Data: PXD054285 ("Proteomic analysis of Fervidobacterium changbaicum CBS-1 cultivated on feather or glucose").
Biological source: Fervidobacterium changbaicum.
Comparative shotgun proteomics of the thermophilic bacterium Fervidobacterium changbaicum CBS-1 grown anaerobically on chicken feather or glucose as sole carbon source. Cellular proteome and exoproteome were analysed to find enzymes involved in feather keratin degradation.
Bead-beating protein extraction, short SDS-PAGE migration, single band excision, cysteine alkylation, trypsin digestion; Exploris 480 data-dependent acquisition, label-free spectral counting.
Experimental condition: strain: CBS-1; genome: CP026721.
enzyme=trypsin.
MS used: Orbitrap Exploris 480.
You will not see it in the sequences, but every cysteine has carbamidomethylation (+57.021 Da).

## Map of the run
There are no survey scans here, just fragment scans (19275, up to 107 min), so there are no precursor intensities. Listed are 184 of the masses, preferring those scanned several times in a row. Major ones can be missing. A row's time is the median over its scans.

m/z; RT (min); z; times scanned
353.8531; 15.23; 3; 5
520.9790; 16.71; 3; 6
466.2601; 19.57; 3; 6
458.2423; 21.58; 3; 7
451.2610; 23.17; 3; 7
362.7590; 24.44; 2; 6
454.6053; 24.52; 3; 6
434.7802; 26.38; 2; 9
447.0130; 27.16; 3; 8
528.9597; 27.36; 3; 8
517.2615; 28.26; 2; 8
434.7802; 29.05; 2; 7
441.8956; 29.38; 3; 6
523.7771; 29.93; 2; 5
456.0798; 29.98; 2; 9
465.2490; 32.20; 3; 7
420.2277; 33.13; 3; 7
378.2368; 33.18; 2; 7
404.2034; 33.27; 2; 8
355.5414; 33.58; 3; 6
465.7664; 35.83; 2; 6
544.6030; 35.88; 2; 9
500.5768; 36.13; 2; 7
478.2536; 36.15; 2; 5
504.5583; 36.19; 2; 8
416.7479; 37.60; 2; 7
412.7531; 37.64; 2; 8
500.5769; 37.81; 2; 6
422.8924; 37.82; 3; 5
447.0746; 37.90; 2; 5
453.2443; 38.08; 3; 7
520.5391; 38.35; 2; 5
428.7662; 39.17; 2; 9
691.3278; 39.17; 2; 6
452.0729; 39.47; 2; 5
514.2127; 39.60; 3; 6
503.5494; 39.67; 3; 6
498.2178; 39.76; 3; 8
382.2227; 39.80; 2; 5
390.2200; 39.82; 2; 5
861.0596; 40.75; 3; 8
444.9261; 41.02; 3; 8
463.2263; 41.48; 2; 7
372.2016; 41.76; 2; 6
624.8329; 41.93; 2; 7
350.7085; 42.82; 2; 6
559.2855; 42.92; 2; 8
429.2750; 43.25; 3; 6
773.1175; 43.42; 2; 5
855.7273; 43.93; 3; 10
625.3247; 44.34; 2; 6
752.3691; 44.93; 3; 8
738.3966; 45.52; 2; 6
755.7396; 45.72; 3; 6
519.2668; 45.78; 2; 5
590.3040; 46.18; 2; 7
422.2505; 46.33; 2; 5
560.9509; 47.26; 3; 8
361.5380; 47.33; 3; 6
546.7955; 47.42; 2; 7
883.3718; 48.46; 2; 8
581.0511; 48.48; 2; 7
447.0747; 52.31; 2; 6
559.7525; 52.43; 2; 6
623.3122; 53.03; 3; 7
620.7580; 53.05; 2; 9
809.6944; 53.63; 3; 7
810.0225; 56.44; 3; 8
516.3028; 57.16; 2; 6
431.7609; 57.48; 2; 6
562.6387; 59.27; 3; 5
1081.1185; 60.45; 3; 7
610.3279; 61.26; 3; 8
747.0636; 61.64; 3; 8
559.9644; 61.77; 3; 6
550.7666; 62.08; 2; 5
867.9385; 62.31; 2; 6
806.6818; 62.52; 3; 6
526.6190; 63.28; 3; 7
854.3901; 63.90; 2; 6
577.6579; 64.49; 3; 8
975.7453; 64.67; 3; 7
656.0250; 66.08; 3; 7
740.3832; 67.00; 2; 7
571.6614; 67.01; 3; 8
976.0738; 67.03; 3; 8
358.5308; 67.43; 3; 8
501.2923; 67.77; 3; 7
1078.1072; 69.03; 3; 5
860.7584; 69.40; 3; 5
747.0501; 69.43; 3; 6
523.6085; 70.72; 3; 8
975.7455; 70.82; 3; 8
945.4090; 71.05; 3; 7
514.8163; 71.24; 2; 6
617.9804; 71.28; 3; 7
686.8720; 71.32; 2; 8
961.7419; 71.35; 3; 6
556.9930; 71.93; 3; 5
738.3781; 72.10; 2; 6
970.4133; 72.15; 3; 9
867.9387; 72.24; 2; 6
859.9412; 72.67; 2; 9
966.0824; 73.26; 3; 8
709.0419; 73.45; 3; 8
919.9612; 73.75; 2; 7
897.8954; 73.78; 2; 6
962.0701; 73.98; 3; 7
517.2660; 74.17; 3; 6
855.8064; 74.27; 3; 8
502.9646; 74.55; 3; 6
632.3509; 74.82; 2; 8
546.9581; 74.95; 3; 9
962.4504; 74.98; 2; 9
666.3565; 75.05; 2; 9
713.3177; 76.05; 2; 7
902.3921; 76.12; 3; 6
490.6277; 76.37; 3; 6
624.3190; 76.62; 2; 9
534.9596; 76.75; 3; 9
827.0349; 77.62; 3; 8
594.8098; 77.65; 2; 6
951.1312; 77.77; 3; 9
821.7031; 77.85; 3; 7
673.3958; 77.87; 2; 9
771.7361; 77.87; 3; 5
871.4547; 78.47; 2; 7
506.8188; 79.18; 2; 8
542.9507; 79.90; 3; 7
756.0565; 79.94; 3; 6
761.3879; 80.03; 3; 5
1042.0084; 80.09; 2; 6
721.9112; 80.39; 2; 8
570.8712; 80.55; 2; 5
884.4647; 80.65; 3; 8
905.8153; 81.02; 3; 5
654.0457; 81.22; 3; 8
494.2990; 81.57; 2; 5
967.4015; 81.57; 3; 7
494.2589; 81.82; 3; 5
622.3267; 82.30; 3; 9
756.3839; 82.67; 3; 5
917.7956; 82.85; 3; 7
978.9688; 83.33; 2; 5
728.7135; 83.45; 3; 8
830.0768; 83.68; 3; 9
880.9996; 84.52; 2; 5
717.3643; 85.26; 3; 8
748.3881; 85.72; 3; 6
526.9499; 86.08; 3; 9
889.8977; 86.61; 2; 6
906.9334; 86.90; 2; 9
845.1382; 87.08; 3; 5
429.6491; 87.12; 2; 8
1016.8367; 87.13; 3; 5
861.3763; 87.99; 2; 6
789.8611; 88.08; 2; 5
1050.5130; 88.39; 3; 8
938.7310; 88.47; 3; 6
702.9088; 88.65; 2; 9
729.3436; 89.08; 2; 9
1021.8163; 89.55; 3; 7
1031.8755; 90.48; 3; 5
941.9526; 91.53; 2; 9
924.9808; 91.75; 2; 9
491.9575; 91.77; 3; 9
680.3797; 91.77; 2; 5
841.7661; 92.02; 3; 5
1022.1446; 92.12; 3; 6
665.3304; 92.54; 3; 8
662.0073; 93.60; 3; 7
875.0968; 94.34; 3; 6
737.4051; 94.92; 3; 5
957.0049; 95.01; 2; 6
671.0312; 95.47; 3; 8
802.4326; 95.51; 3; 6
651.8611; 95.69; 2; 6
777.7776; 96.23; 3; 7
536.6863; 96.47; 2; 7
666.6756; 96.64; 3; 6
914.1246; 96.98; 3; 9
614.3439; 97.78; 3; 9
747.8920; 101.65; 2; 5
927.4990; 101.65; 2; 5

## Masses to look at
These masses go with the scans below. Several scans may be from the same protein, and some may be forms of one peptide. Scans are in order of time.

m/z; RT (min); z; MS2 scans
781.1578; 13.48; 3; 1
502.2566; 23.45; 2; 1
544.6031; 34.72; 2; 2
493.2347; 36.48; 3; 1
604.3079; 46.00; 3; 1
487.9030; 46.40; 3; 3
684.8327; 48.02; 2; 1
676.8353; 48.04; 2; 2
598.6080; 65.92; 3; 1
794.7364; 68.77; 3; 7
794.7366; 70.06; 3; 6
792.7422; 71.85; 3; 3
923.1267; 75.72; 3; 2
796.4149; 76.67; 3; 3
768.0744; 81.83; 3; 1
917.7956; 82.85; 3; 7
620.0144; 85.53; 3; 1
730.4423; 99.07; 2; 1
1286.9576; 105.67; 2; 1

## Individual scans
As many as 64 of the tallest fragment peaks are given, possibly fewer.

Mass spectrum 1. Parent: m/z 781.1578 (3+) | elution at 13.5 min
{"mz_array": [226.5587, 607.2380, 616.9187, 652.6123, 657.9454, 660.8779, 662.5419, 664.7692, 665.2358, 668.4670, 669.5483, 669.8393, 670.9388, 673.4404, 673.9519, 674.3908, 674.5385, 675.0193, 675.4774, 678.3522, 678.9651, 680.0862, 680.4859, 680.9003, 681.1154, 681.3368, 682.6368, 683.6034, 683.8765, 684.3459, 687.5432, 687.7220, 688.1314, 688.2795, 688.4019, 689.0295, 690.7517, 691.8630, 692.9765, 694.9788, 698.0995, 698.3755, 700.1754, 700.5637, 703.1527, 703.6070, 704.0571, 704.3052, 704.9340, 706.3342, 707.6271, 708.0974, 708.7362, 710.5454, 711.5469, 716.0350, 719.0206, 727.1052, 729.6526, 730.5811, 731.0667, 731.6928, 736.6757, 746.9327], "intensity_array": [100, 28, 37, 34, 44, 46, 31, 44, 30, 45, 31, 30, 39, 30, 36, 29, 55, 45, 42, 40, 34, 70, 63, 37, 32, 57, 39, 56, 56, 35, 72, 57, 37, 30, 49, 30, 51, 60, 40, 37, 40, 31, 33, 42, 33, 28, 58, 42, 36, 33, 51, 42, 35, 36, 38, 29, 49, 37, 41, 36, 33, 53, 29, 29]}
ID: no peptide assigned

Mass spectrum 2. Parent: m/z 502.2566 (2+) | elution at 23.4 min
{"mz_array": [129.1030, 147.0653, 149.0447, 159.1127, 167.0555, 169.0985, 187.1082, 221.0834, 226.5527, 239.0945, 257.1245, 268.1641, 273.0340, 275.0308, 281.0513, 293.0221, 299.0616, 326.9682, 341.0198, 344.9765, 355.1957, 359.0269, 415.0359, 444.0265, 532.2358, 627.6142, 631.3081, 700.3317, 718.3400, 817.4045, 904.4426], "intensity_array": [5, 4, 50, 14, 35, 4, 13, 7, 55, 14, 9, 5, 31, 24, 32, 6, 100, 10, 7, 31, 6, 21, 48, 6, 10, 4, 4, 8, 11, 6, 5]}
ID: VSVSETPER (prob. 0.90)
Annotation: a2 = 159.1127; b2-H2O = 169.0985; b2 = 187.1082; b3-H2O = 268.1641; b4-H2O = 355.1957; y5 = 631.3081; y6-H2O = 700.3317; y6 = 718.3400; y7 = 817.4045; y8 = 904.4426

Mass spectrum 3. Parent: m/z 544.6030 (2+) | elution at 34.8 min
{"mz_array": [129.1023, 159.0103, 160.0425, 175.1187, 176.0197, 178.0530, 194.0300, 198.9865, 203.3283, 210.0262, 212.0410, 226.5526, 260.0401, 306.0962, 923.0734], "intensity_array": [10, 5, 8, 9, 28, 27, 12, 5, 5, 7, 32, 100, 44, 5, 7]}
ID: unknown

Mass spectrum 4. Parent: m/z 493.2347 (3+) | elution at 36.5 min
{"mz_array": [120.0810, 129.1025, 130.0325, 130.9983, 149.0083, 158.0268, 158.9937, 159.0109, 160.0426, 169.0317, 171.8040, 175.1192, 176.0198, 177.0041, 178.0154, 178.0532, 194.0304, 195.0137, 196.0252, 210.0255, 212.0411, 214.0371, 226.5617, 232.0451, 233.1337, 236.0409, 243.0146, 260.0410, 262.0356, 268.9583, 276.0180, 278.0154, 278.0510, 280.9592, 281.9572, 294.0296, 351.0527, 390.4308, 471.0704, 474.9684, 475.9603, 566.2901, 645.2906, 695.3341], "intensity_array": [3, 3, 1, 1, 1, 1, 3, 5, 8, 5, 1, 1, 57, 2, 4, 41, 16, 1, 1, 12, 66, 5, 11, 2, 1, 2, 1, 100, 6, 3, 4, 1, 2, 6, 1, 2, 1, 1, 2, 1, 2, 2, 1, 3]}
ID: HHLM[Oxidation]TFEEYVR (prob. 0.90)
Annotation: imm. F = 120.0810; y1 = 175.1192; y4 = 566.2901; y5 = 695.3341

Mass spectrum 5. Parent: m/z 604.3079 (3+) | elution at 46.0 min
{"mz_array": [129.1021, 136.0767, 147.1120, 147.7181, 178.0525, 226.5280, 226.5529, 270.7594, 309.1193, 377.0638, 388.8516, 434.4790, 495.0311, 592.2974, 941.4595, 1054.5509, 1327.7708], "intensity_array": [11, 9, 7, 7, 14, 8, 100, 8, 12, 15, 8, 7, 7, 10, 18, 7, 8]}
ID: ETNEGLIISYVHHNGK (prob. 0.90)
Annotation: y1-H2O = 129.1021; imm. Y = 136.0767; y1 = 147.1120; y5 = 592.2974; y8 = 941.4595; y9 = 1054.5509

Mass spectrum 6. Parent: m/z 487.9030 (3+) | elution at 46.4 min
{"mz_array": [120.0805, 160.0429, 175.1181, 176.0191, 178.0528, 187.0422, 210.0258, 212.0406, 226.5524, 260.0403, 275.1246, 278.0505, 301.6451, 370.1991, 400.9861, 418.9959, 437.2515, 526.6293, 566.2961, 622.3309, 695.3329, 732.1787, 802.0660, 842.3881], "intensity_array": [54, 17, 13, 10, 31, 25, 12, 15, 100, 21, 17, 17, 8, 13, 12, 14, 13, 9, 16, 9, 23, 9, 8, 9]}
Relative to scan 4, the neutral mass is about 16.00 Da lighter. Shared peaks include scan 4's y1, y4 and y5.
ID: HHLMTFEEYVR (prob. 0.99)
Annotation: imm. F = 120.0805; y1 = 175.1181; b2 = 275.1246; b5-H2O²⁺ = 301.6451; b3-H2O = 370.1991; y3 = 437.2515; y4 = 566.2961; y5 = 695.3329; y6 = 842.3881

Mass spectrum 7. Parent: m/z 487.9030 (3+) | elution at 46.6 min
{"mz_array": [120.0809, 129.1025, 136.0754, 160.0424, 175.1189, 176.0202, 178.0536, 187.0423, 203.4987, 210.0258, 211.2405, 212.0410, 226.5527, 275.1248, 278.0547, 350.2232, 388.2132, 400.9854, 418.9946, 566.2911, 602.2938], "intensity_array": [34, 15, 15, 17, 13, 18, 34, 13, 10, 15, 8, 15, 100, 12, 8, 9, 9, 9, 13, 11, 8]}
The same precursor as scan 6 and at about the same time. Shared peaks include that scan's b2, y1 and y4.
ID: HHLMTFEEYVR (prob. 0.90)
Annotation: imm. F = 120.0809; imm. Y = 136.0754; y1 = 175.1189; b2 = 275.1248; b3 = 388.2132; y4 = 566.2911; b5-H2O = 602.2938

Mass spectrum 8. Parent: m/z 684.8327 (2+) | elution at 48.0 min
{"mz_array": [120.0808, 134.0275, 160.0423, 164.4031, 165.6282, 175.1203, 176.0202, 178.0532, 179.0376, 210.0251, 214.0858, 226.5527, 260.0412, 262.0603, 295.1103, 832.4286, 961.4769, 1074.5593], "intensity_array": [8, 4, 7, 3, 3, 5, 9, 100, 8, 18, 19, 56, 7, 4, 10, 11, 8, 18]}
ID: FM[Oxidation]IETNAGNTVR (prob. 0.90)
Annotation: imm. F = 120.0808; y1 = 175.1203; b2 = 295.1103; y8 = 832.4286; y9 = 961.4769; y10 = 1074.5593

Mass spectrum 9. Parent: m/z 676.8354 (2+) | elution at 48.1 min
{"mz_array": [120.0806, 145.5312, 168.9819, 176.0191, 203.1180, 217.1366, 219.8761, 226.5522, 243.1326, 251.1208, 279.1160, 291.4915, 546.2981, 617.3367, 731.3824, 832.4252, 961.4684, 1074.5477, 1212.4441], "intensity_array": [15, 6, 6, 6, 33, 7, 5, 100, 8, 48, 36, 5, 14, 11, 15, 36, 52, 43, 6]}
Relative to scan 8, this peptide measures about 15.99 Da lighter. Recurring here: that scan's y8, y9 and y10. Moved by the same mass: scan 8's b2 to 279.1160.
ID: FMIETNAGNTVR (prob. 0.99)
Annotation: imm. F = 120.0806; int IE = 243.1326; a2 = 251.1208; b2 = 279.1160; y5 = 546.2981; y6 = 617.3367; y7 = 731.3824; y8 = 832.4252; y9 = 961.4684; y10 = 1074.5477

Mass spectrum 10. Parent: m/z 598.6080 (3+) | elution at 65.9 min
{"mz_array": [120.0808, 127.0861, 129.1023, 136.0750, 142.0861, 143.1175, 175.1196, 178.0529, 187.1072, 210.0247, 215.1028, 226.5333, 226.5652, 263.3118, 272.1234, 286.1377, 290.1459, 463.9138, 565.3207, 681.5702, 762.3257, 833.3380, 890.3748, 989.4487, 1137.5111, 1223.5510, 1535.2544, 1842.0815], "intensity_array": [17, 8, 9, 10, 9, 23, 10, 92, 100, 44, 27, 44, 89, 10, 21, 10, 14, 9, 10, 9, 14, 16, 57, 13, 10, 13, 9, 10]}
ID: DVGIDASFVGAYGHDDR (prob. 0.98)
Annotation: imm. F = 120.0808; imm. Y = 136.0750; y1 = 175.1196; a2 = 187.1072; b2 = 215.1028; b3 = 272.1234; int GID = 286.1377; y2 = 290.1459; y6 = 762.3257; y7 = 833.3380; y8 = 890.3748; y9 = 989.4487; y11 = 1223.5510

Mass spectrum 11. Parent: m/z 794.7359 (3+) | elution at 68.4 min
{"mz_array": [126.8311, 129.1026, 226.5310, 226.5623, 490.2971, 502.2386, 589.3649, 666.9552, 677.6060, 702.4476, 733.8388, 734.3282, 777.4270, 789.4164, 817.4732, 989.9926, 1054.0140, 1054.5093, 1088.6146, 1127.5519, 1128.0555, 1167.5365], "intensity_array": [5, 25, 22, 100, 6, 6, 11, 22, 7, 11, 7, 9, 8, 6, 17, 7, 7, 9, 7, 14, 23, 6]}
ID: KFEAEREEFEGNVDIVLTTR (prob. 0.90)
Annotation: y4 = 490.2971; y5 = 589.3649; y6 = 702.4476; b12²⁺ = 733.8388; y7 = 817.4732; b18²⁺ = 1054.0140; b18²⁺ 13C = 1054.5093; y19²⁺ = 1127.5519; y19²⁺ 13C = 1128.0555

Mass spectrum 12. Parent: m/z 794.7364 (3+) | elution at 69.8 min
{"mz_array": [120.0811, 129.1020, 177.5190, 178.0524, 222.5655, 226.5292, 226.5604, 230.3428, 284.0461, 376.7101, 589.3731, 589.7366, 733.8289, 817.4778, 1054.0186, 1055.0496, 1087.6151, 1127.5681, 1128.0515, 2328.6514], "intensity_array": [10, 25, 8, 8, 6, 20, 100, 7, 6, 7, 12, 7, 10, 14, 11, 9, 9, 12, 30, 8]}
Same precursor as scan 11. Recurring here: that scan's b12²⁺, b18²⁺, y5, y7 and y19²⁺.
ID: KFEAEREEFEGNVDIVLTTR (prob. 0.90)
Annotation: imm. F = 120.0811; y5 = 589.3731; b12²⁺ = 733.8289; y7 = 817.4778; b18²⁺ = 1054.0186; y10 = 1087.6151; y19²⁺ = 1127.5681

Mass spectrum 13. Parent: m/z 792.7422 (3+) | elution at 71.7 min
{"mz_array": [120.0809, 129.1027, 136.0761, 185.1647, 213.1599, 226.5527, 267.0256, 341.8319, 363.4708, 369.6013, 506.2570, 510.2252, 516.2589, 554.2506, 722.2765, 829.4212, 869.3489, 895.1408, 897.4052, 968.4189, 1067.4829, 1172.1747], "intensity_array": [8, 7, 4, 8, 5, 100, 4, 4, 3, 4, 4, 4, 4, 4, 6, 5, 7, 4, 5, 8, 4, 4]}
ID: VIITAPAKGEDITVVFGCNEDK (prob. 0.60)
Annotation: imm. F = 120.0809; y1-H2O = 129.1027; a2 = 185.1647; b2 = 213.1599; y6 = 722.2765; y7 = 869.3489; y8 = 968.4189; y9 = 1067.4829

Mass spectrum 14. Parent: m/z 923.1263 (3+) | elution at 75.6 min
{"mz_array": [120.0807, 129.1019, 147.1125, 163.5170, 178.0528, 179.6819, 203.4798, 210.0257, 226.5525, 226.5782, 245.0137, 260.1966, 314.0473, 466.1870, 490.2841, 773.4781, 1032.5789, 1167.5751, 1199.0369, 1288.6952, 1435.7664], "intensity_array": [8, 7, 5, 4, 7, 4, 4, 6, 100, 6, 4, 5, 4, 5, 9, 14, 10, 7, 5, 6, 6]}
ID: KAVVDGNIDEGSFM[Oxidation]AGQCVGLITEIK (prob. 0.60)
Annotation: imm. F = 120.0807; y1-H2O = 129.1019; y1 = 147.1125; y2 = 260.1966; y4 = 490.2841; y7 = 773.4781; y9 = 1032.5789; b12-H2O = 1167.5751; y12 = 1288.6952

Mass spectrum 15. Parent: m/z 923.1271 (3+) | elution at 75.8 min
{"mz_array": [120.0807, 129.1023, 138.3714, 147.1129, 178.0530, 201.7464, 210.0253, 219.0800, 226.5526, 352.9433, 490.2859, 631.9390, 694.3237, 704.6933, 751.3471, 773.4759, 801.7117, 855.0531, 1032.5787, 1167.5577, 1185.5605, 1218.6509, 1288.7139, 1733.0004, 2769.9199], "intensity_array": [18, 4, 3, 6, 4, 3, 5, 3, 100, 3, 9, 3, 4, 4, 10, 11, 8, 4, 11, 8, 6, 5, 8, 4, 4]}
ID: KAVVDGNIDEGSFM[Oxidation]AGQCVGLITEIK (prob. 0.60)
Annotation: imm. F = 120.0807; y1-H2O = 129.1023; y1 = 147.1129; y4 = 490.2859; y7 = 773.4759; y9 = 1032.5787; b12-H2O = 1167.5577; b12 = 1185.5605; y12 = 1288.7139

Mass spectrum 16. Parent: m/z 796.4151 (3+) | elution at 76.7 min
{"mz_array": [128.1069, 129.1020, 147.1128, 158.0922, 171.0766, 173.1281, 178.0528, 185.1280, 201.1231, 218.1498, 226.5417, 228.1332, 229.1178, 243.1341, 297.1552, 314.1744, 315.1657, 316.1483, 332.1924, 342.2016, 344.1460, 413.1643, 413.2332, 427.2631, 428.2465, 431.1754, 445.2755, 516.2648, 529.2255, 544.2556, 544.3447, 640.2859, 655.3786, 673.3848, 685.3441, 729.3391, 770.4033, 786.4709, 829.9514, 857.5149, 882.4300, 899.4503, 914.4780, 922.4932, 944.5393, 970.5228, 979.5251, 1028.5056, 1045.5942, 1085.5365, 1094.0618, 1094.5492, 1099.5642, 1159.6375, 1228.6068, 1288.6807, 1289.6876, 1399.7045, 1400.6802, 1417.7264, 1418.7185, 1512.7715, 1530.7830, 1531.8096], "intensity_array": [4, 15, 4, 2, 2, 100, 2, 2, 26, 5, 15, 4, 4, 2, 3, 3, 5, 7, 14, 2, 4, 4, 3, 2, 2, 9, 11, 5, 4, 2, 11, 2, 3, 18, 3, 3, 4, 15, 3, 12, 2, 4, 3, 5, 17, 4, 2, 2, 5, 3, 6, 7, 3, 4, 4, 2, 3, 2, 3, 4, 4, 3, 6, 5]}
ID: SIDDINAKLEENTSAIEVLNAK (prob. 0.99)
Annotation: y1-H2O = 129.1020; y1 = 147.1128; a2 = 173.1281; int AI = 185.1280; b2 = 201.1231; y2 = 218.1498; int IN = 228.1332; int ID = 229.1178; int LE = 243.1341; y3-NH3 = 315.1657; b3 = 316.1483; y3 = 332.1924; int IEV = 342.2016; int IDD = 344.1460; b4-H2O = 413.1643; y4-H2O = 427.2631; y4-NH3 = 428.2465; b4 = 431.1754; y4 = 445.2755; a5 = 516.2648; b5 = 544.2556; y5 = 544.3447; b6-H2O = 640.2859; y6-H2O = 655.3786; y6 = 673.3848; b7 = 729.3391; y7 = 786.4709; y15²⁺ = 829.9514; y8 = 857.5149; y17²⁺ = 922.4932; y9 = 944.5393; b9 = 970.5228; b19²⁺ = 1028.5056; y10 = 1045.5942; b20²⁺ = 1085.5365; y20²⁺ = 1094.0618; b10 = 1099.5642; y11 = 1159.6375; b11 = 1228.6068; y12 = 1288.6807; y12 13C = 1289.6876; y13-H2O = 1399.7045; y13-NH3 = 1400.6802; y13 = 1417.7264; y13 13C = 1418.7185; y14-H2O = 1512.7715; y14 = 1530.7830

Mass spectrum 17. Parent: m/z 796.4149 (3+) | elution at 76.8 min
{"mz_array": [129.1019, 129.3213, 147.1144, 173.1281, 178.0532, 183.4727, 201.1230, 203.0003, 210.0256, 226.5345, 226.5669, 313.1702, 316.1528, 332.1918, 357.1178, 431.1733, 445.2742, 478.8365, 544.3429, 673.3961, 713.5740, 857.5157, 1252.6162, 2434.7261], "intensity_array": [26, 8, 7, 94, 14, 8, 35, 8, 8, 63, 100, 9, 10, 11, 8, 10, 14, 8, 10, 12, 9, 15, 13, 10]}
Same precursor as scan 16 and at about the same time. Shared peaks include that scan's b3, b4, y1, y3, y4, y5, y6 and y8.
ID: SIDDINAKLEENTSAIEVLNAK (prob. 0.90)
Annotation: y1-H2O = 129.1019; y1 = 147.1144; a2 = 173.1281; b2 = 201.1230; b3 = 316.1528; y3 = 332.1918; b4 = 431.1733; y4 = 445.2742; y5 = 544.3429; y6 = 673.3961; y8 = 857.5157

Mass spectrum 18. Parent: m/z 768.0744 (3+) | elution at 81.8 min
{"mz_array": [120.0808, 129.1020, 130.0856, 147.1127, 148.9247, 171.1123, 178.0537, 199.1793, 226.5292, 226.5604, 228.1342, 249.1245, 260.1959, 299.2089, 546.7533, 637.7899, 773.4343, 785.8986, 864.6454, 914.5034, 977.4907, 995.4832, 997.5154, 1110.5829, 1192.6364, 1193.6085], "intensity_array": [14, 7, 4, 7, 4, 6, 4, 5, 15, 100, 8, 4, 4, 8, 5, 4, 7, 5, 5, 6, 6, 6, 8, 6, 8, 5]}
ID: IGGVFGEHTVIFSNAGEVVEIK (prob. 0.90)
Annotation: imm. F = 120.0808; y1-H2O = 129.1020; y1-NH3 = 130.0856; y1 = 147.1127; b2 = 171.1123; b3 = 228.1342; y2 = 260.1959; y7 = 773.4343; b10 = 997.5154; b11 = 1110.5829; y11 = 1192.6364

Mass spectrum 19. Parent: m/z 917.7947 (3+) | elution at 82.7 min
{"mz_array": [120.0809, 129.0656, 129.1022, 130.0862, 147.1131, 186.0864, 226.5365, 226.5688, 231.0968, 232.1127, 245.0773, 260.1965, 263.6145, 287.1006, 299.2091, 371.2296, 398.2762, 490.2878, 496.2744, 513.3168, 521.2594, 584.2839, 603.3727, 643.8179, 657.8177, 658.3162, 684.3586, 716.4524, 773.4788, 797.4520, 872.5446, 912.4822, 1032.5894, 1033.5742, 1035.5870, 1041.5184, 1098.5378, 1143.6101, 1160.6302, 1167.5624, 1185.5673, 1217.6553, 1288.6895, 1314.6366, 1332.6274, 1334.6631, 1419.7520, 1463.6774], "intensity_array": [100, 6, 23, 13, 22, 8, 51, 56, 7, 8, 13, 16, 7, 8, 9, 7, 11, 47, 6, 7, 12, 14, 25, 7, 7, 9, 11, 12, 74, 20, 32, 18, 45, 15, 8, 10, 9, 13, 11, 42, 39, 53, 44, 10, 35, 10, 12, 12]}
ID: KAVVDGNIDEGSFMAGQCVGLITEIK (prob. 0.99)
Annotation: imm. F = 120.0809; int AG = 129.0656; y1-H2O = 129.1022; y1-NH3 = 130.0862; y1 = 147.1131; int GQ = 186.0864; int TE = 231.0968; int DE = 245.0773; y2 = 260.1965; int DGN = 287.1006; b3 = 299.2091; y3-H2O = 371.2296; b4 = 398.2762; y4 = 490.2878; b5-NH3 = 496.2744; b10²⁺ = 521.2594; b12-H2O²⁺ = 584.2839; y5 = 603.3727; b13-H2O²⁺ = 657.8177; b13-NH3²⁺ = 658.3162; b7 = 684.3586; y6 = 716.4524; y7 = 773.4788; b8 = 797.4520; y8 = 872.5446; b9 = 912.4822; y9 = 1032.5894; b10 = 1041.5184; b11 = 1098.5378; y10-NH3 = 1143.6101; y10 = 1160.6302; b12-H2O = 1167.5624; b12 = 1185.5673; y11 = 1217.6553; y12 = 1288.6895; b13-H2O = 1314.6366; b13 = 1332.6274; y13 = 1419.7520; b14 = 1463.6774

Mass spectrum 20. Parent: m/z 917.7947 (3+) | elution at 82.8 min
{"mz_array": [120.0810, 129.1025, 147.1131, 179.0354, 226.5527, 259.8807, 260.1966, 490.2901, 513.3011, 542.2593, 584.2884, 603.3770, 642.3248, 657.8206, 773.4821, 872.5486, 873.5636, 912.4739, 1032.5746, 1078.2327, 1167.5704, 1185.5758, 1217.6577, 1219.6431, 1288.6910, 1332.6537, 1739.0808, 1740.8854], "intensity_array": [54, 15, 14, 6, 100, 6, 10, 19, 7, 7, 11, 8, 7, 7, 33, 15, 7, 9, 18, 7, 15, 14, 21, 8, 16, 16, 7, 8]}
The same precursor as scan 19 and at about the same time. The peaks in common include that scan's y2, y4, y5, y7, y8, y9, y11 and y12.
ID: KAVVDGNIDEGSFMAGQCVGLITEIK (prob. 0.99)
Annotation: imm. F = 120.0810; y1-H2O = 129.1025; y1 = 147.1131; y2 = 260.1966; y4 = 490.2901; b5 = 513.3011; b12-H2O²⁺ = 584.2884; y5 = 603.3770; b13-H2O²⁺ = 657.8206; y7 = 773.4821; y8 = 872.5486; b9 = 912.4739; y9 = 1032.5746; b12-H2O = 1167.5704; b12 = 1185.5758; y11 = 1217.6577; y12 = 1288.6910; b13 = 1332.6537

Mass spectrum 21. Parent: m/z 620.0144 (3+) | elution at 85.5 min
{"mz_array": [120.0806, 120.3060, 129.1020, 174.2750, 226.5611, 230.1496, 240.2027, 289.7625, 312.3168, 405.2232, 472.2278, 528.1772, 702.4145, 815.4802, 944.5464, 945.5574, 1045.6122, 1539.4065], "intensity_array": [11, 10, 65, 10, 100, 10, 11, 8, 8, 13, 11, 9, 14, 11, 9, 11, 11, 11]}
ID: TKQDDVVKEIAEIITR (prob. 0.60)
Annotation: b2 = 230.1496; y6 = 702.4145; y8 = 944.5464; y8 13C = 945.5574

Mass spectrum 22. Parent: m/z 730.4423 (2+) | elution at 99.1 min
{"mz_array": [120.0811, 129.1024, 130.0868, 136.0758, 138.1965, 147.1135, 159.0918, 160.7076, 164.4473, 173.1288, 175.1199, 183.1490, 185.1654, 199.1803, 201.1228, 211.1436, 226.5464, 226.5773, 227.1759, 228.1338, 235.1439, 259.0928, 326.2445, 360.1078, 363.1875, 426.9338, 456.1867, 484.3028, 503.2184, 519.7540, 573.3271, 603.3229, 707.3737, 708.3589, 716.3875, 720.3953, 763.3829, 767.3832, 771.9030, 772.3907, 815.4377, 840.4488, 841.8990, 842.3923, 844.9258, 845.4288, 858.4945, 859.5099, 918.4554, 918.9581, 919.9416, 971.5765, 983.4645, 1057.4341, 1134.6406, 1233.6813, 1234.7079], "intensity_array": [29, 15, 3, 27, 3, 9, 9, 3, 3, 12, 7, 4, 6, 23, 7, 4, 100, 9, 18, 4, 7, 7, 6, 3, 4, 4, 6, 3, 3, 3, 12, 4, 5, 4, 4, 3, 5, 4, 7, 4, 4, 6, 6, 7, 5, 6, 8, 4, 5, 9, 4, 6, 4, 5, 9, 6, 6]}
ID: LIVYLNLEEILK (prob. 0.90)
Annotation: y1-H2O = 129.1024; y1-NH3 = 130.0868; imm. Y = 136.0758; y1 = 147.1135; a2 = 199.1803; b2 = 227.1759; b3 = 326.2445; y7 = 858.4945; y8 = 971.5765; y9 = 1134.6406

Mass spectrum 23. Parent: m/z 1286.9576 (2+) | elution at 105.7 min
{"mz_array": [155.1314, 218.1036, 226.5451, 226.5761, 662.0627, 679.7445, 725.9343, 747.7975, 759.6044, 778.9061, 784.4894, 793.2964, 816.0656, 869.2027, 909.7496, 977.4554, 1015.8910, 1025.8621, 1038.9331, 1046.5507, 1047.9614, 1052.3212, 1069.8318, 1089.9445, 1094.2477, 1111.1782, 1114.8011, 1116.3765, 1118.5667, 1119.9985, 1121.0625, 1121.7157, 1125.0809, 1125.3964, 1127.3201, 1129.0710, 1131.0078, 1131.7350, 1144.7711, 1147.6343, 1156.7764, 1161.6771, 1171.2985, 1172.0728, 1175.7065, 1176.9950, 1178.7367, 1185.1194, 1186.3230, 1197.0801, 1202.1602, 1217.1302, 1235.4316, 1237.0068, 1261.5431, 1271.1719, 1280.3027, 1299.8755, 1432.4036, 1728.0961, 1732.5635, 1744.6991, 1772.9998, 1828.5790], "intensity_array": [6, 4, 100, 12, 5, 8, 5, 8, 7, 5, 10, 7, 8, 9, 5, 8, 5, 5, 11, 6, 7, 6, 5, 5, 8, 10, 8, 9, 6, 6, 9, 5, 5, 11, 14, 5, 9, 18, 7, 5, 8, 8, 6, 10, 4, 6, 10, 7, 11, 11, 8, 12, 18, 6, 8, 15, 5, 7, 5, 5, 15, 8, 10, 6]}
ID: unassigned

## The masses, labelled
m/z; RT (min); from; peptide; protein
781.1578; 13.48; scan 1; unknown; -
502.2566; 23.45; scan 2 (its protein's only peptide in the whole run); VSVSETPER; ATP-dependent DNA helicase RecG (A0ABX5QR86) (rests on one peptide)
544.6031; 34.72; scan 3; unknown; -
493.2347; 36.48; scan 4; HHLM[Oxidation]TFEEYVR; -
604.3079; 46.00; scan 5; ETNEGLIISYVHHNGK; -
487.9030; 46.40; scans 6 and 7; HHLMTFEEYVR; -
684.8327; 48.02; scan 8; FM[Oxidation]IETNAGNTVR; -
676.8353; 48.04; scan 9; FMIETNAGNTVR; -
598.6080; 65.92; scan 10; DVGIDASFVGAYGHDDR; -
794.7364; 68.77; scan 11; KFEAEREEFEGNVDIVLTTR; -
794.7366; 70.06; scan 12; KFEAEREEFEGNVDIVLTTR; -
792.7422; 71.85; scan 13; VIITAPAKGEDITVVFGCNEDK (uncertain); -
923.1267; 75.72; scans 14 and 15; KAVVDGNIDEGSFM[Oxidation]AGQCVGLITEIK (uncertain); -
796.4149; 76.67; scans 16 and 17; SIDDINAKLEENTSAIEVLNAK; -
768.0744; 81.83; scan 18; IGGVFGEHTVIFSNAGEVVEIK; -
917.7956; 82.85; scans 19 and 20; KAVVDGNIDEGSFMAGQCVGLITEIK; -
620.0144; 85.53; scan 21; TKQDDVVKEIAEIITR (uncertain); -
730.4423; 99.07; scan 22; LIVYLNLEEILK; -
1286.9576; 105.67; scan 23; unknown; -